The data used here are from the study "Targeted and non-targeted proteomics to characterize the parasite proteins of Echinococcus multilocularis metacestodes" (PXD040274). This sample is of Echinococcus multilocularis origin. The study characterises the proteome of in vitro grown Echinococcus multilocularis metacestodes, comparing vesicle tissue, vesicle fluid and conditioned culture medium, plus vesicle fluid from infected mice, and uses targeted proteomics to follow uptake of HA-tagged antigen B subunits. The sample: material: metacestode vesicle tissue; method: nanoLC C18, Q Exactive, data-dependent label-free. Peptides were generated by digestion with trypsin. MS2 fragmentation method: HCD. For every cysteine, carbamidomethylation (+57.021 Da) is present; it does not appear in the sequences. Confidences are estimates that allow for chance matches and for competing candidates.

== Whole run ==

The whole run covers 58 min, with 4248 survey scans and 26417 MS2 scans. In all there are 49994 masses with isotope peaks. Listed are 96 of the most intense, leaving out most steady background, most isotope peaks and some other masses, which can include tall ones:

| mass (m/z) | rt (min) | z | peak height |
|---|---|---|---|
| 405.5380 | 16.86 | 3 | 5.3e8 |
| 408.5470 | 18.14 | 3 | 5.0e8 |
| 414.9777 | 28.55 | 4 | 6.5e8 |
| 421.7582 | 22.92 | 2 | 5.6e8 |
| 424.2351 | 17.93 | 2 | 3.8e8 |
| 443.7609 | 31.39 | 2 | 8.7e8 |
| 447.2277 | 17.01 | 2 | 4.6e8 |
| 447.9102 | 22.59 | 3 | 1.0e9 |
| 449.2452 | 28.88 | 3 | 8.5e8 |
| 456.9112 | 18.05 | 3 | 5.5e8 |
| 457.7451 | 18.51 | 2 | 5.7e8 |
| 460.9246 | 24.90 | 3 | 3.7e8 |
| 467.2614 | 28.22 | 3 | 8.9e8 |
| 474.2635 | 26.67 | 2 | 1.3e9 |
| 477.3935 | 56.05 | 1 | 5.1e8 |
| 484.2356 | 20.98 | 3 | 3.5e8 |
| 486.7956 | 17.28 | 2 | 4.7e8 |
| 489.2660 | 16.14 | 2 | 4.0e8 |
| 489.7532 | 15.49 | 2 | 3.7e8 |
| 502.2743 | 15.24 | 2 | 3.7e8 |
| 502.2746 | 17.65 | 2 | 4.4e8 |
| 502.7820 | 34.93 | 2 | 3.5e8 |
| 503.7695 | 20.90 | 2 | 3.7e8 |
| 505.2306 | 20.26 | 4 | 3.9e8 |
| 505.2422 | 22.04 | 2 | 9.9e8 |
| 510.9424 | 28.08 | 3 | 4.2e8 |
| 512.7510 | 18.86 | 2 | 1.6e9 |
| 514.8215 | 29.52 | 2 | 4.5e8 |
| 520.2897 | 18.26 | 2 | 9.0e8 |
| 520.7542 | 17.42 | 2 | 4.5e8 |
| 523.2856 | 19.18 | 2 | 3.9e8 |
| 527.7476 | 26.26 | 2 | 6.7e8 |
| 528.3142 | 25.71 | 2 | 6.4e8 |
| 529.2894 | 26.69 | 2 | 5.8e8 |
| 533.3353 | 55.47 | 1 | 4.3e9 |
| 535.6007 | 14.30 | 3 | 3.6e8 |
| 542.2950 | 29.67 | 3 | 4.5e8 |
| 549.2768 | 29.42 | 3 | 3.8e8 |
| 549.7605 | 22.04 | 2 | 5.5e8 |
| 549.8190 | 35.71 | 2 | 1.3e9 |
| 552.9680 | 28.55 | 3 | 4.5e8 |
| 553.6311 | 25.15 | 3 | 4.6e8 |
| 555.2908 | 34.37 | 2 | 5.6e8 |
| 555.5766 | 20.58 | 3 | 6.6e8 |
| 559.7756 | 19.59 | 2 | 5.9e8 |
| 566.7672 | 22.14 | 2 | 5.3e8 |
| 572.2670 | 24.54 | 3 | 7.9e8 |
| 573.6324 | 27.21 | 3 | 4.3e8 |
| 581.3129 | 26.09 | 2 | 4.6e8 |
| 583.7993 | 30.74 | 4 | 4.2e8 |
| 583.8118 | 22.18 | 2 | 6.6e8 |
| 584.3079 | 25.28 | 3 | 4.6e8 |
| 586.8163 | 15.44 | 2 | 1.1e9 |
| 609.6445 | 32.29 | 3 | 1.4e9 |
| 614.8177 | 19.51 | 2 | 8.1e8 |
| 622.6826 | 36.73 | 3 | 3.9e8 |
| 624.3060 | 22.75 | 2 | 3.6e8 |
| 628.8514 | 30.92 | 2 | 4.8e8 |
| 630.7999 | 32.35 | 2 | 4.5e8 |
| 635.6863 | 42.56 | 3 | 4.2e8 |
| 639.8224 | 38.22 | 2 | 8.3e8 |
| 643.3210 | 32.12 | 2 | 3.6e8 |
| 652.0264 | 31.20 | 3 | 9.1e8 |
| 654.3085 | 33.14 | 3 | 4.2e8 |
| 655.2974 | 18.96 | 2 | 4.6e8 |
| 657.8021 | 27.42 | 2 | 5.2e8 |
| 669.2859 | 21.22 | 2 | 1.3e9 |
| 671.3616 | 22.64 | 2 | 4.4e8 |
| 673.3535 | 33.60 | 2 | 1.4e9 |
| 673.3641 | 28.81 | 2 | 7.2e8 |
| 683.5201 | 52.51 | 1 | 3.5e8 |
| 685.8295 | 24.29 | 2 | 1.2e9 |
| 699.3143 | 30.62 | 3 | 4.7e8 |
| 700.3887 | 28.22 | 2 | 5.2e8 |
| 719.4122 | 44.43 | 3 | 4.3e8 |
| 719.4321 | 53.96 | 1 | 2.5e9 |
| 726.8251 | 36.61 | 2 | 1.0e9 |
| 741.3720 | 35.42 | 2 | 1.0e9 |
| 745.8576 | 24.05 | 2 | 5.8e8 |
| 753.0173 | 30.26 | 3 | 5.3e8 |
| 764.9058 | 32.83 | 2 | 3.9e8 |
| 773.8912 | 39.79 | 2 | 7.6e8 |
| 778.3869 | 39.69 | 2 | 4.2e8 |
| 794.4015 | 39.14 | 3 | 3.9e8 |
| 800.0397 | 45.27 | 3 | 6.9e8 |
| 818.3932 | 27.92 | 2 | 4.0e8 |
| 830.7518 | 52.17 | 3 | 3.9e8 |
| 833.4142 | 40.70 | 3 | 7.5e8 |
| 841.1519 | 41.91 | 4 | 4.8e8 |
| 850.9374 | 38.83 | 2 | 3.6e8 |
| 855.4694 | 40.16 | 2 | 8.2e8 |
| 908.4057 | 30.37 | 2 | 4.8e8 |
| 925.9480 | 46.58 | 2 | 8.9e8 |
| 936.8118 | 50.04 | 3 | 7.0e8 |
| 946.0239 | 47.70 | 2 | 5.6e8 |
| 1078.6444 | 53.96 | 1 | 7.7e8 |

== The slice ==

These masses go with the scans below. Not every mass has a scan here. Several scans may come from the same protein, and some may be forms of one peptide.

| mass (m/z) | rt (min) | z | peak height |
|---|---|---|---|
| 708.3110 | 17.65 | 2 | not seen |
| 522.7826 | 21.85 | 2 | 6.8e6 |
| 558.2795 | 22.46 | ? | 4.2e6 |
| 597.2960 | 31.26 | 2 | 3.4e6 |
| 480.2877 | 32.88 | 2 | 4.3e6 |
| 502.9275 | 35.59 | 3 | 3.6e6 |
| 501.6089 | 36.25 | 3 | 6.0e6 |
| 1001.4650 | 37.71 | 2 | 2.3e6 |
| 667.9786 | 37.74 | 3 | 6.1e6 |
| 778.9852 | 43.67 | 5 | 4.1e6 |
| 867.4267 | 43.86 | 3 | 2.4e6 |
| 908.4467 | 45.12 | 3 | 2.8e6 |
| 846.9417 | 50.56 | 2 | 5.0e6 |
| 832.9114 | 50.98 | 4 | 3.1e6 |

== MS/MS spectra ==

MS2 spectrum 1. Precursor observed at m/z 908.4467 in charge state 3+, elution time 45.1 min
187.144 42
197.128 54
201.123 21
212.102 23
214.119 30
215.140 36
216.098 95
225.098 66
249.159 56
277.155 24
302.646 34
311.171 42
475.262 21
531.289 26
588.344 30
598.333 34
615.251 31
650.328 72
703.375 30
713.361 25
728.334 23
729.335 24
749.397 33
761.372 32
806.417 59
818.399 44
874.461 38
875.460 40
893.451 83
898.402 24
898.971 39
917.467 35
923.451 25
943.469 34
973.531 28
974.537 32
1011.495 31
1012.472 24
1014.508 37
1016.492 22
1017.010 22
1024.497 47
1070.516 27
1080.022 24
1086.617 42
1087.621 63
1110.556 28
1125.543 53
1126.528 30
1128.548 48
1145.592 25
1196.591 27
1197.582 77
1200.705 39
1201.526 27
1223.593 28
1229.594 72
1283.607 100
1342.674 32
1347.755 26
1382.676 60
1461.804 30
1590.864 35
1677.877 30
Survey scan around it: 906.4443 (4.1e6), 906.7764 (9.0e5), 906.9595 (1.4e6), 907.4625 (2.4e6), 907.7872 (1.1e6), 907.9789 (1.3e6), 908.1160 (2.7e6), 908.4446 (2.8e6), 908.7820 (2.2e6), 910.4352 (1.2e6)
Suggested sequence: YLTWNAERFPSPDDIVDDLGVSGR at M+1, 0.90
Source protein: Glucosidase II subunit alpha (EmuJ_000716600, A0A068Y8P5)
Interpreted peaks: a2 at 249.159, y11-NH3 at 1128.548, y8 at 818.399, y9 at 917.467, y6 at 588.344, y7 at 703.375, y22²⁺ at 1223.593, y11 at 1145.592, b2 at 277.155, y20²⁺ at 1080.022, b8-H2O at 1016.492, y5 at 475.262

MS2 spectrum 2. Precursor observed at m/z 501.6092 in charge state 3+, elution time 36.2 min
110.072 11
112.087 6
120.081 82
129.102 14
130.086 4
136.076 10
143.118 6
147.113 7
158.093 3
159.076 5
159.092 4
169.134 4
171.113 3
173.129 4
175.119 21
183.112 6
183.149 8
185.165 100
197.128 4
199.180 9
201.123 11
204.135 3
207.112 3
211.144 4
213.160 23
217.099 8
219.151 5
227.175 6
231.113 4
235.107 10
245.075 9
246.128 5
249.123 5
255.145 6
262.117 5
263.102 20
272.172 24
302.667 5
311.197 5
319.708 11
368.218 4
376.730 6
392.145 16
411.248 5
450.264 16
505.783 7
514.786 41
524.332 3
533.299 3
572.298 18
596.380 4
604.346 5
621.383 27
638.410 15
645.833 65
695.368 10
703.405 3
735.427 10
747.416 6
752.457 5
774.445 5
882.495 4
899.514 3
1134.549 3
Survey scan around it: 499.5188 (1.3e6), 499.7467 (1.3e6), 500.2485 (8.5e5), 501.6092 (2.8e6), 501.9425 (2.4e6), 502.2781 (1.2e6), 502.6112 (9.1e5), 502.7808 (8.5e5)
Suggested sequence: LVFDEFNPIRPR, 0.99
Source protein: Glucosidase II subunit alpha (EmuJ_000716600, A0A068Y8P5)
Interpreted peaks: a2 at 185.165, imm(F) at 120.081, y10²⁺ at 645.833, y8²⁺ at 514.786, y5-NH3 at 621.383, y2 at 272.172, b2 at 213.160, y1 at 175.119, internal-FD at 263.102, y9²⁺ at 572.298, internal-FDE at 392.145, y7²⁺ at 450.264, y5 at 638.410, y5²⁺ at 319.708, y6-NH3 at 735.427, y11²⁺ at 695.368, internal-FD-CO at 235.107, internal-DE at 245.075, internal-PI-CO at 183.149, y8-H2O²⁺ at 505.783, imm(R-NH3) at 112.087, y6²⁺ at 376.730, y2-NH3 at 255.145, y5-NH3²⁺ at 311.197, y6 at 752.457, internal-FN at 262.117, y3-NH3 at 411.248, y7-NH3 at 882.495, internal-PI at 211.144, y6-NH3²⁺ at 368.218, y4-NH3 at 524.332, y7 at 899.514, y1-NH3 at 158.093

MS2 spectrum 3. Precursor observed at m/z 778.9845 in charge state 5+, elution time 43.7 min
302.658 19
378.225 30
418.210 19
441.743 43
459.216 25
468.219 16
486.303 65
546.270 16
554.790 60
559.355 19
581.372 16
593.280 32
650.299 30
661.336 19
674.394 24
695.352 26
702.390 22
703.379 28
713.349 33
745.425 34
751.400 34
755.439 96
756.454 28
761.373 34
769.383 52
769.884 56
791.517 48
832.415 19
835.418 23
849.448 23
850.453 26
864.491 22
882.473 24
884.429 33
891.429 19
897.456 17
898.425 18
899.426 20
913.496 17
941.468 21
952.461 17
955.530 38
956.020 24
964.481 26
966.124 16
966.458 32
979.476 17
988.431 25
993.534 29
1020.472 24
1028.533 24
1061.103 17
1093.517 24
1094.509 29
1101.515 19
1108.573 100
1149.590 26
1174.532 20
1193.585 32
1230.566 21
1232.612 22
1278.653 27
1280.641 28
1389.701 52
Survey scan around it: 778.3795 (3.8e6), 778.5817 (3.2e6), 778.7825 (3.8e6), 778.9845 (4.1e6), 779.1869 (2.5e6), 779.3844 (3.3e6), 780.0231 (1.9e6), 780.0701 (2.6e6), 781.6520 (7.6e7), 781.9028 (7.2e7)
Suggested sequence: DSRPHGPTSVGIDFTFHGFEYVYGIPEHADSLALR at M+3, 0.90
Source protein: Glucosidase II subunit alpha (EmuJ_000716600, A0A068Y8P5)
Interpreted peaks: y10 at 1108.573, y10²⁺ at 554.790, y8²⁺ at 441.743, y7 at 745.425, b5 at 593.280, b6 at 650.299, b9-H2O²⁺ at 459.216, y8 at 882.473, b21²⁺ at 1174.532, y5 at 559.355, b11²⁺ at 546.270, b9²⁺ at 468.219

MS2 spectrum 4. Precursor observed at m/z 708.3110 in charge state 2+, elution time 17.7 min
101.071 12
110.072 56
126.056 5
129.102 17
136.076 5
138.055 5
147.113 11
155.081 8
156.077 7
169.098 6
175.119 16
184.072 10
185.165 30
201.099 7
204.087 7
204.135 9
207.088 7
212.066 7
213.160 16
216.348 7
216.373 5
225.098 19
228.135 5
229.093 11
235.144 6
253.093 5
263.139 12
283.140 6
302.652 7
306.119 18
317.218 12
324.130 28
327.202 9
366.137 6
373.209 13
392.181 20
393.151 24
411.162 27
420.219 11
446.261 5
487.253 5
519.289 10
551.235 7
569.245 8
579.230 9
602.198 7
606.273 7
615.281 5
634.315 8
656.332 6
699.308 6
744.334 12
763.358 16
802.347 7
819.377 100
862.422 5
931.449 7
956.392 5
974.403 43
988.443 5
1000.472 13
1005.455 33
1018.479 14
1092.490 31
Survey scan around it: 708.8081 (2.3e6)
Suggested sequence: ADHSWPTCSQAR, 0.90
Source protein: Glucosidase II subunit alpha (EmuJ_000716600, A0A068Y8P5)
Interpreted peaks: y7 at 819.377, imm(H) at 110.072, y8 at 1005.455, y9 at 1092.490, b3 at 324.130, b4 at 411.162, b4-H2O at 393.151, internal-HS at 225.098, b3-H2O at 306.119, y1 at 175.119, imm(Q) at 101.071, b5-H2O at 579.230, y10-H2O²⁺ at 606.273, y7-NH3 at 802.347, internal-HS-H2O at 207.088, parent-H2O²⁺ at 699.308, y10²⁺ at 615.281, internal-DH at 253.093

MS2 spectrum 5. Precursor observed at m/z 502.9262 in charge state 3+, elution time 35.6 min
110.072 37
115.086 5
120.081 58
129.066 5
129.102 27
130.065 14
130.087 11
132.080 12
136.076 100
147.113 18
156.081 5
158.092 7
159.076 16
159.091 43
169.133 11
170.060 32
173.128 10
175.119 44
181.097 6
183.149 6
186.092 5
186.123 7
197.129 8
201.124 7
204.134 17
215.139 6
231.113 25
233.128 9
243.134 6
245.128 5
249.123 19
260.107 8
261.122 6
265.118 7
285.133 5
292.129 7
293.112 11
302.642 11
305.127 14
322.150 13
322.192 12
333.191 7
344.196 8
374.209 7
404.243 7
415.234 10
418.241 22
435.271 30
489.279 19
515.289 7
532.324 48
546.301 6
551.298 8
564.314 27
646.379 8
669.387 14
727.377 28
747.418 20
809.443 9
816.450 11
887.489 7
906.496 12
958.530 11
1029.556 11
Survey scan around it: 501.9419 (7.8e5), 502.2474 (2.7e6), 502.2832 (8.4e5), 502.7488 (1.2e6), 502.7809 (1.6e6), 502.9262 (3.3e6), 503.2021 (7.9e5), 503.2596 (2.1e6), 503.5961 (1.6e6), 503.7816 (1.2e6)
Suggested sequence: WYQAAAFHPFLR, 0.99
Source protein: Glucosidase II subunit alpha (EmuJ_000716600, A0A068Y8P5)
Interpreted peaks: imm(Y) at 136.076, imm(F) at 120.081, y4 at 532.324, y1 at 175.119, imm(W) at 159.091, imm(H) at 110.072, y3 at 435.271, y3-NH3 at 418.241, y5 at 669.387, a2 at 322.150, y6 at 816.450, y9 at 1029.556, y8 at 958.530, y7 at 887.489, y9²⁺ at 515.289, y1-NH3 at 158.092, internal-YQ at 292.129, internal-FH at 285.133, internal-PF at 245.128

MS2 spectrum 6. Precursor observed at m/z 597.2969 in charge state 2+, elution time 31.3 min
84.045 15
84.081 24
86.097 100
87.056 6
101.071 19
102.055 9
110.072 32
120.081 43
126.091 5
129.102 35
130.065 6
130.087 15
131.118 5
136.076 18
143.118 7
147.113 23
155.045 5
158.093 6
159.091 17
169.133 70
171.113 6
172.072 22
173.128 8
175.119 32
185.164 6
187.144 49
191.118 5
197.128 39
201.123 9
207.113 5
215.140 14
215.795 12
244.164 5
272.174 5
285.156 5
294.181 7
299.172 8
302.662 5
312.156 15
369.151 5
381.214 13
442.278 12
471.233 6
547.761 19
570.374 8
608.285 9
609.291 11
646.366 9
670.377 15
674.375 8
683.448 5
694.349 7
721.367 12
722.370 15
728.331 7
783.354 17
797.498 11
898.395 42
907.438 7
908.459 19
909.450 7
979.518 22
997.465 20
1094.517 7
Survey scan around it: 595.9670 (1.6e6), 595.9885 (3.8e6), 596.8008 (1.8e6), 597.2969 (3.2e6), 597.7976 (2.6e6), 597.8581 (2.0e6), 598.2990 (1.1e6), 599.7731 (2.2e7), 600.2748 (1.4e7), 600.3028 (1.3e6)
Suggested sequence: VPVDWSESFK, 0.99
Source protein: Glucosidase II subunit alpha (EmuJ_000716600, A0A068Y8P5)
Interpreted peaks: a2 at 169.133, imm(F) at 120.081, y7 at 898.395, b2 at 197.128, y1-H2O at 129.102, imm(K-NH3) at 84.081, y1 at 147.113, y8 at 997.465, y9²⁺ at 547.761, imm(W) at 159.091, imm(E-H2O) at 84.045, internal-PVD at 312.156, y1-NH3 at 130.087, y3 at 381.214, imm(E) at 102.055, y2 at 294.181, y9 at 1094.517

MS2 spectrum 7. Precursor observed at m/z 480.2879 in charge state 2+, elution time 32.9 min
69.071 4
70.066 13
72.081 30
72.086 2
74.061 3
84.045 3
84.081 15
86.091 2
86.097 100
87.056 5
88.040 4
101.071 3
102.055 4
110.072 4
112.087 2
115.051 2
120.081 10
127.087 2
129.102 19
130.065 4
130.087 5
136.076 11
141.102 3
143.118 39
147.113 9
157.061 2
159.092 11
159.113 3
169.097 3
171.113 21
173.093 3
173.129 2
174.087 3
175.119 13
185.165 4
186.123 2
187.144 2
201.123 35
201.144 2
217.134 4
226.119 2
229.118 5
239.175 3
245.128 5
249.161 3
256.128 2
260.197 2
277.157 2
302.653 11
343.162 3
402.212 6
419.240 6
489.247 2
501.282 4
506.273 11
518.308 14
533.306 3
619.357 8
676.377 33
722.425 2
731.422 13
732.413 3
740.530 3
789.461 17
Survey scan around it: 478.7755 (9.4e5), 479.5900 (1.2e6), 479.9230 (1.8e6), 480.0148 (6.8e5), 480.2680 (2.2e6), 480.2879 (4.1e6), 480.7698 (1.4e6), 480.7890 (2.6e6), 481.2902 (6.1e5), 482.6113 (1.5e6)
Suggested sequence: AVIGLSPFR, 0.99
Source protein: Glucosidase II subunit alpha (EmuJ_000716600, A0A068Y8P5)
Interpreted peaks: imm(L/I) at 86.097, a2 at 143.118, internal-LS at 201.123, y6 at 676.377, imm(V) at 72.081, b2 at 171.113, y7 at 789.461, imm(P) at 70.066, y1 at 175.119, y4 at 506.273, imm(F) at 120.081, y5 at 619.357, y3-NH3 at 402.212, y3 at 419.240, y4-NH3²⁺ at 245.128, imm(R-NH3) at 112.087, y4-NH3 at 489.247, internal-LS-CO at 173.129

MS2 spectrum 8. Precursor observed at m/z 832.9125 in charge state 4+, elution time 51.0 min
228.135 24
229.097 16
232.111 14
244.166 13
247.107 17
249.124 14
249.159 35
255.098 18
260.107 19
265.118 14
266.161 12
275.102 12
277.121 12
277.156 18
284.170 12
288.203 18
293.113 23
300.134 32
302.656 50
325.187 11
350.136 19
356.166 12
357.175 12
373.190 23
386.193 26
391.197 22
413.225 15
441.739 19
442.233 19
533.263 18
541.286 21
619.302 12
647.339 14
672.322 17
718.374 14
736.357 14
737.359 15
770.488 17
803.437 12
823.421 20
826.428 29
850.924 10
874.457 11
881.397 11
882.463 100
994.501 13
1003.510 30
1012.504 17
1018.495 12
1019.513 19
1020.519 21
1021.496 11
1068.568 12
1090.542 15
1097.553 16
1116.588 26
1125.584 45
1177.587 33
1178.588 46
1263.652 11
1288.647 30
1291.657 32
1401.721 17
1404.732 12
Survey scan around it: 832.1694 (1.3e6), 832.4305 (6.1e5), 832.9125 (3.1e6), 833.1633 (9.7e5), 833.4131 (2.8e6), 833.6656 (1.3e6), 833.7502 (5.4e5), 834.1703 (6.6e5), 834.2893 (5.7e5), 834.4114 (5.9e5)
Suggested sequence: LYNLDVFEYELNNPMALYGSVPLMWAHK at M+1, 0.95
Source protein: Glucosidase II subunit alpha (EmuJ_000716600, A0A068Y8P5)
Interpreted peaks: y7 at 882.463, y10 at 1125.584, a2 at 249.159, internal-PMA at 300.134, y11 at 1288.647, b3-H2O at 373.190, b3 at 391.197, y4 at 541.286, y7²⁺ at 441.739, b2 at 277.156, y12 at 1401.721, y5 at 672.322, y18-H2O²⁺ at 1012.504, internal-PLMWAH 13C at 737.359, internal-PLMWAH at 736.357, b6 at 718.374, b8 at 994.501, b5 at 619.302, internal-ELN at 357.175, y9 at 1068.568, y2-H2O at 266.161, y2 at 284.170, y15²⁺ at 850.924

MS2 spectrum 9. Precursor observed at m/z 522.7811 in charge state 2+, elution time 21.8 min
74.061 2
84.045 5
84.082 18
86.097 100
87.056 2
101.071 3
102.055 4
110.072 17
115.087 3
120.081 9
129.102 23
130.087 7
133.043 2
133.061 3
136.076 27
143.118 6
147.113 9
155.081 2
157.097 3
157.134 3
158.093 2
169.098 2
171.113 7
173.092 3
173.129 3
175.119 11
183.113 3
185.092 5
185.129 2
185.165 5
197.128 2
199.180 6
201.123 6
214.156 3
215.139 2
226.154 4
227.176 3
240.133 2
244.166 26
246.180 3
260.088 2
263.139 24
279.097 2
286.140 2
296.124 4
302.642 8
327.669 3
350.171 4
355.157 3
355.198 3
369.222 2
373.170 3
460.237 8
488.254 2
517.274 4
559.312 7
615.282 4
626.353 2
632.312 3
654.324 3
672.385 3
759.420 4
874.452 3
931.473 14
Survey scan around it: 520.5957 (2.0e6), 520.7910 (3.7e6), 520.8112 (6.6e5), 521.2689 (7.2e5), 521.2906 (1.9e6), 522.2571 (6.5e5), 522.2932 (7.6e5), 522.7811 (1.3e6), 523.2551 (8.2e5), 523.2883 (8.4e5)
Suggested sequence: IGDSLVSEPK, 0.99
Source protein: Glucosidase II subunit alpha (EmuJ_000716600, A0A068Y8P5)
Interpreted peaks: imm(L/I) at 86.097, y2 at 244.166, y1-H2O at 129.102, imm(K-NH3) at 84.082, y9 at 931.473, y1 at 147.113, y4 at 460.237, y5 at 559.312, y1-NH3 at 130.087, b2 at 171.113, a2 at 143.118, internal-SL at 201.123, imm(E-H2O) at 84.045, imm(E) at 102.055, y7 at 759.420, y2-H2O at 226.154, y8 at 874.452, internal-SL-CO at 173.129, y3-H2O at 355.198, b4 at 373.170, internal-SL-H2O at 183.113, b3 at 286.140, internal-GDS at 260.088

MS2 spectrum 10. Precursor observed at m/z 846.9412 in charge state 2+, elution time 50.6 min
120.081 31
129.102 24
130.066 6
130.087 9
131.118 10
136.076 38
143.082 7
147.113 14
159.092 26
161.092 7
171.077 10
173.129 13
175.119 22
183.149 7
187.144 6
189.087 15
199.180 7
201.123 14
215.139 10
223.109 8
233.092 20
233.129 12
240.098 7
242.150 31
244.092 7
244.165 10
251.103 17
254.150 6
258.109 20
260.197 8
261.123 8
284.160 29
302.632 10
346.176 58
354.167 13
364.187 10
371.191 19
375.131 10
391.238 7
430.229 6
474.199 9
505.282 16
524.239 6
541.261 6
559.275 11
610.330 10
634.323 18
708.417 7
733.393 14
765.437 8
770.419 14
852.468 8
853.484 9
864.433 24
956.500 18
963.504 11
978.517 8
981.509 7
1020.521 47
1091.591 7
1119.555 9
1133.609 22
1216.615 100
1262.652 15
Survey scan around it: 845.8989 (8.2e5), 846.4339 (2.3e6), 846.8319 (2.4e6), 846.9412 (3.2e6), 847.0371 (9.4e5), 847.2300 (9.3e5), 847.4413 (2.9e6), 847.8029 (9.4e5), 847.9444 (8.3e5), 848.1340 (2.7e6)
Suggested sequence: YSLLPYWYTLFAR, 0.98
Source protein: Glucosidase II subunit alpha (EmuJ_000716600, A0A068Y8P5)
Interpreted peaks: y9 at 1216.615, b3-H2O at 346.176, imm(Y) at 136.076, imm(F) at 120.081, imm(W) at 159.092, y1 at 175.119, b2-H2O at 233.092, y7 at 956.500, b2 at 251.103, y6 at 770.419, b3 at 364.187, y8 at 1119.555, a2 at 223.109
Likely also present: STLQELGVMVENMIK, charge 2, m/z 846.44; its peaks: y1 at 147.113, b2 at 189.087, y2 at 260.197, y3 at 391.238, b4 at 430.229, y4 at 505.282, b5 at 559.275, y5 at 634.323, y6 at 733.393, y7 at 864.433, y8 at 963.504, y9 at 1020.521, y10 at 1133.609, y11 at 1262.652

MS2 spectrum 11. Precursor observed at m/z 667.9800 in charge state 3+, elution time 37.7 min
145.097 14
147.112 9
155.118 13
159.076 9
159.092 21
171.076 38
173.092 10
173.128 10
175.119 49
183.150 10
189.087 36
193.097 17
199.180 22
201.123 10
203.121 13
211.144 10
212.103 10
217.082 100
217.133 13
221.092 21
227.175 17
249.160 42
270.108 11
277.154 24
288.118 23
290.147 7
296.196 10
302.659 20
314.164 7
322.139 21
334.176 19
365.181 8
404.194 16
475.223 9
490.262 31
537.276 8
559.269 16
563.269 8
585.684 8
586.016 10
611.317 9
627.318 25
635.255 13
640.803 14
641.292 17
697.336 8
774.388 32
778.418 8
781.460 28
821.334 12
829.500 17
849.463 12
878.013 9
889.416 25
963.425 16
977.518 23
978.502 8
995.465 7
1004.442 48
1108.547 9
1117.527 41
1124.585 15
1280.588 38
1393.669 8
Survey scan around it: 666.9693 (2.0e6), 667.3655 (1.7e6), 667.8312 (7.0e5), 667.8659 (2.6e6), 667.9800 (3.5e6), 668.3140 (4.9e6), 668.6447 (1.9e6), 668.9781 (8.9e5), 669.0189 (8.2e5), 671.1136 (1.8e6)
Suggested sequence: TDATGYLYLDDFHSLDR, 0.99
Source protein: Glucosidase II subunit alpha (EmuJ_000716600, A0A068Y8P5)
Interpreted peaks: b2 at 217.082, y1 at 175.119, y8 at 1004.442, internal-YL-CO at 249.160, y9 at 1117.527, y10 at 1280.588, a2 at 189.087, y6 at 774.388, y4 at 490.262, y7 at 889.416, y5 at 627.318, internal-YL at 277.154, b3 at 288.118, internal-TGY at 322.139, internal-GY at 221.092, internal-GYL at 334.176, internal-GY-CO at 193.097, y9²⁺ at 559.269, internal-AT-CO at 145.097, y10²⁺ at 640.803, b3-H2O at 270.108, internal-AT at 173.092, internal-SL at 201.123, internal-SL-CO at 173.128, internal-TG at 159.076, y11²⁺ at 697.336, y11 at 1393.669, y2 at 290.147, y5²⁺ at 314.164
Likely also present: LPFGAAQIGSAFR, charge 2, m/z 667.86; its peaks: b2 at 211.144, y5 at 537.276, y7 at 778.418, y8 at 849.463, y10 at 977.518, y11 at 1124.585

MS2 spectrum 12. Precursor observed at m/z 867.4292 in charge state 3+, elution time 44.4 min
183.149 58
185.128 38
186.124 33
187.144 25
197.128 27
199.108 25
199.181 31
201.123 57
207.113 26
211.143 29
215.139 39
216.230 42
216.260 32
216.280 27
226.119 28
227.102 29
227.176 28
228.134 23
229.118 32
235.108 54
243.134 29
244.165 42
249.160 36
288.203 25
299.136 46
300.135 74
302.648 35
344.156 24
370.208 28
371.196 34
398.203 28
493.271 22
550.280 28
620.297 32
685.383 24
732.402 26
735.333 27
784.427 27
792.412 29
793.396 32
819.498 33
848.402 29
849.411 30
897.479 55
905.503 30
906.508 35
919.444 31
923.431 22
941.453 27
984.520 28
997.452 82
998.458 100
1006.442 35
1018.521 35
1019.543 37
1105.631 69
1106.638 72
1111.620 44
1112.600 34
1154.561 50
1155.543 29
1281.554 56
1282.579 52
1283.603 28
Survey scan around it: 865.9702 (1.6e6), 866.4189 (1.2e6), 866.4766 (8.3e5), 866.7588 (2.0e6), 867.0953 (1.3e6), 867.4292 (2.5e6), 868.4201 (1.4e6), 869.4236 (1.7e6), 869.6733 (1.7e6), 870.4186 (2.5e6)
Suggested sequence: RSSAMMLNDPYTIVVALDQSTER at M+3, 0.85
Source protein: Glucosidase II subunit alpha (EmuJ_000716600, A0A068Y8P5)
Interpreted peaks: b9 at 1006.442, y9 at 1018.521, y5 at 620.297, y8 at 919.444, y7 13C at 849.411, y7 at 848.402, y6 at 735.333

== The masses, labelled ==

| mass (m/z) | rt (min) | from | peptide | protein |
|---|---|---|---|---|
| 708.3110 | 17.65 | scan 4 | ADHSWPTCSQAR | Glucosidase II subunit alpha (A0A068Y8P5) |
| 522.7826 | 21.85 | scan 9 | IGDSLVSEPK | Glucosidase II subunit alpha (A0A068Y8P5) |
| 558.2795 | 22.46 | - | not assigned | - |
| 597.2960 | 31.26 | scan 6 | VPVDWSESFK | Glucosidase II subunit alpha (A0A068Y8P5) |
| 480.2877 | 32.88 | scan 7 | AVIGLSPFR | Glucosidase II subunit alpha (A0A068Y8P5) |
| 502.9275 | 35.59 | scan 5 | WYQAAAFHPFLR | Glucosidase II subunit alpha (A0A068Y8P5) |
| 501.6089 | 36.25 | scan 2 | LVFDEFNPIRPR | Glucosidase II subunit alpha (A0A068Y8P5) |
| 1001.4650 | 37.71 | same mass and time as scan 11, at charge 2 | TDATGYLYLDDFHSLDR | Glucosidase II subunit alpha (A0A068Y8P5) |
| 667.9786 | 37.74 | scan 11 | TDATGYLYLDDFHSLDR | Glucosidase II subunit alpha (A0A068Y8P5) |
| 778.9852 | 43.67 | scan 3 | DSRPHGPTSVGIDFTFHGFEYVYGIPEHADSLALR at M+3 | Glucosidase II subunit alpha (A0A068Y8P5) |
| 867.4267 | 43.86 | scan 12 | RSSAMMLNDPYTIVVALDQSTER at M+3 | Glucosidase II subunit alpha (A0A068Y8P5) |
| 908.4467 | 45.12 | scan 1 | YLTWNAERFPSPDDIVDDLGVSGR at M+1 | Glucosidase II subunit alpha (A0A068Y8P5) |
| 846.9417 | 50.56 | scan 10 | YSLLPYWYTLFAR | Glucosidase II subunit alpha (A0A068Y8P5) |
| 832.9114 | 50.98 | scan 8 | LYNLDVFEYELNNPMALYGSVPLMWAHK at M+1 | Glucosidase II subunit alpha (A0A068Y8P5) |

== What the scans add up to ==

- Scans 1, 2, 3, 4, 5, 6, 7, 8, 9, 10, 11 and 12: 12 peptides of Glucosidase II subunit alpha (EmuJ_000716600, A0A068Y8P5). These scans cover residues 89-100, 105-114, 137-145, 213-222, 226-260, 270-297, 430-453, 465-476, 656-667, 698-710 and 809-848 of its 955 residues.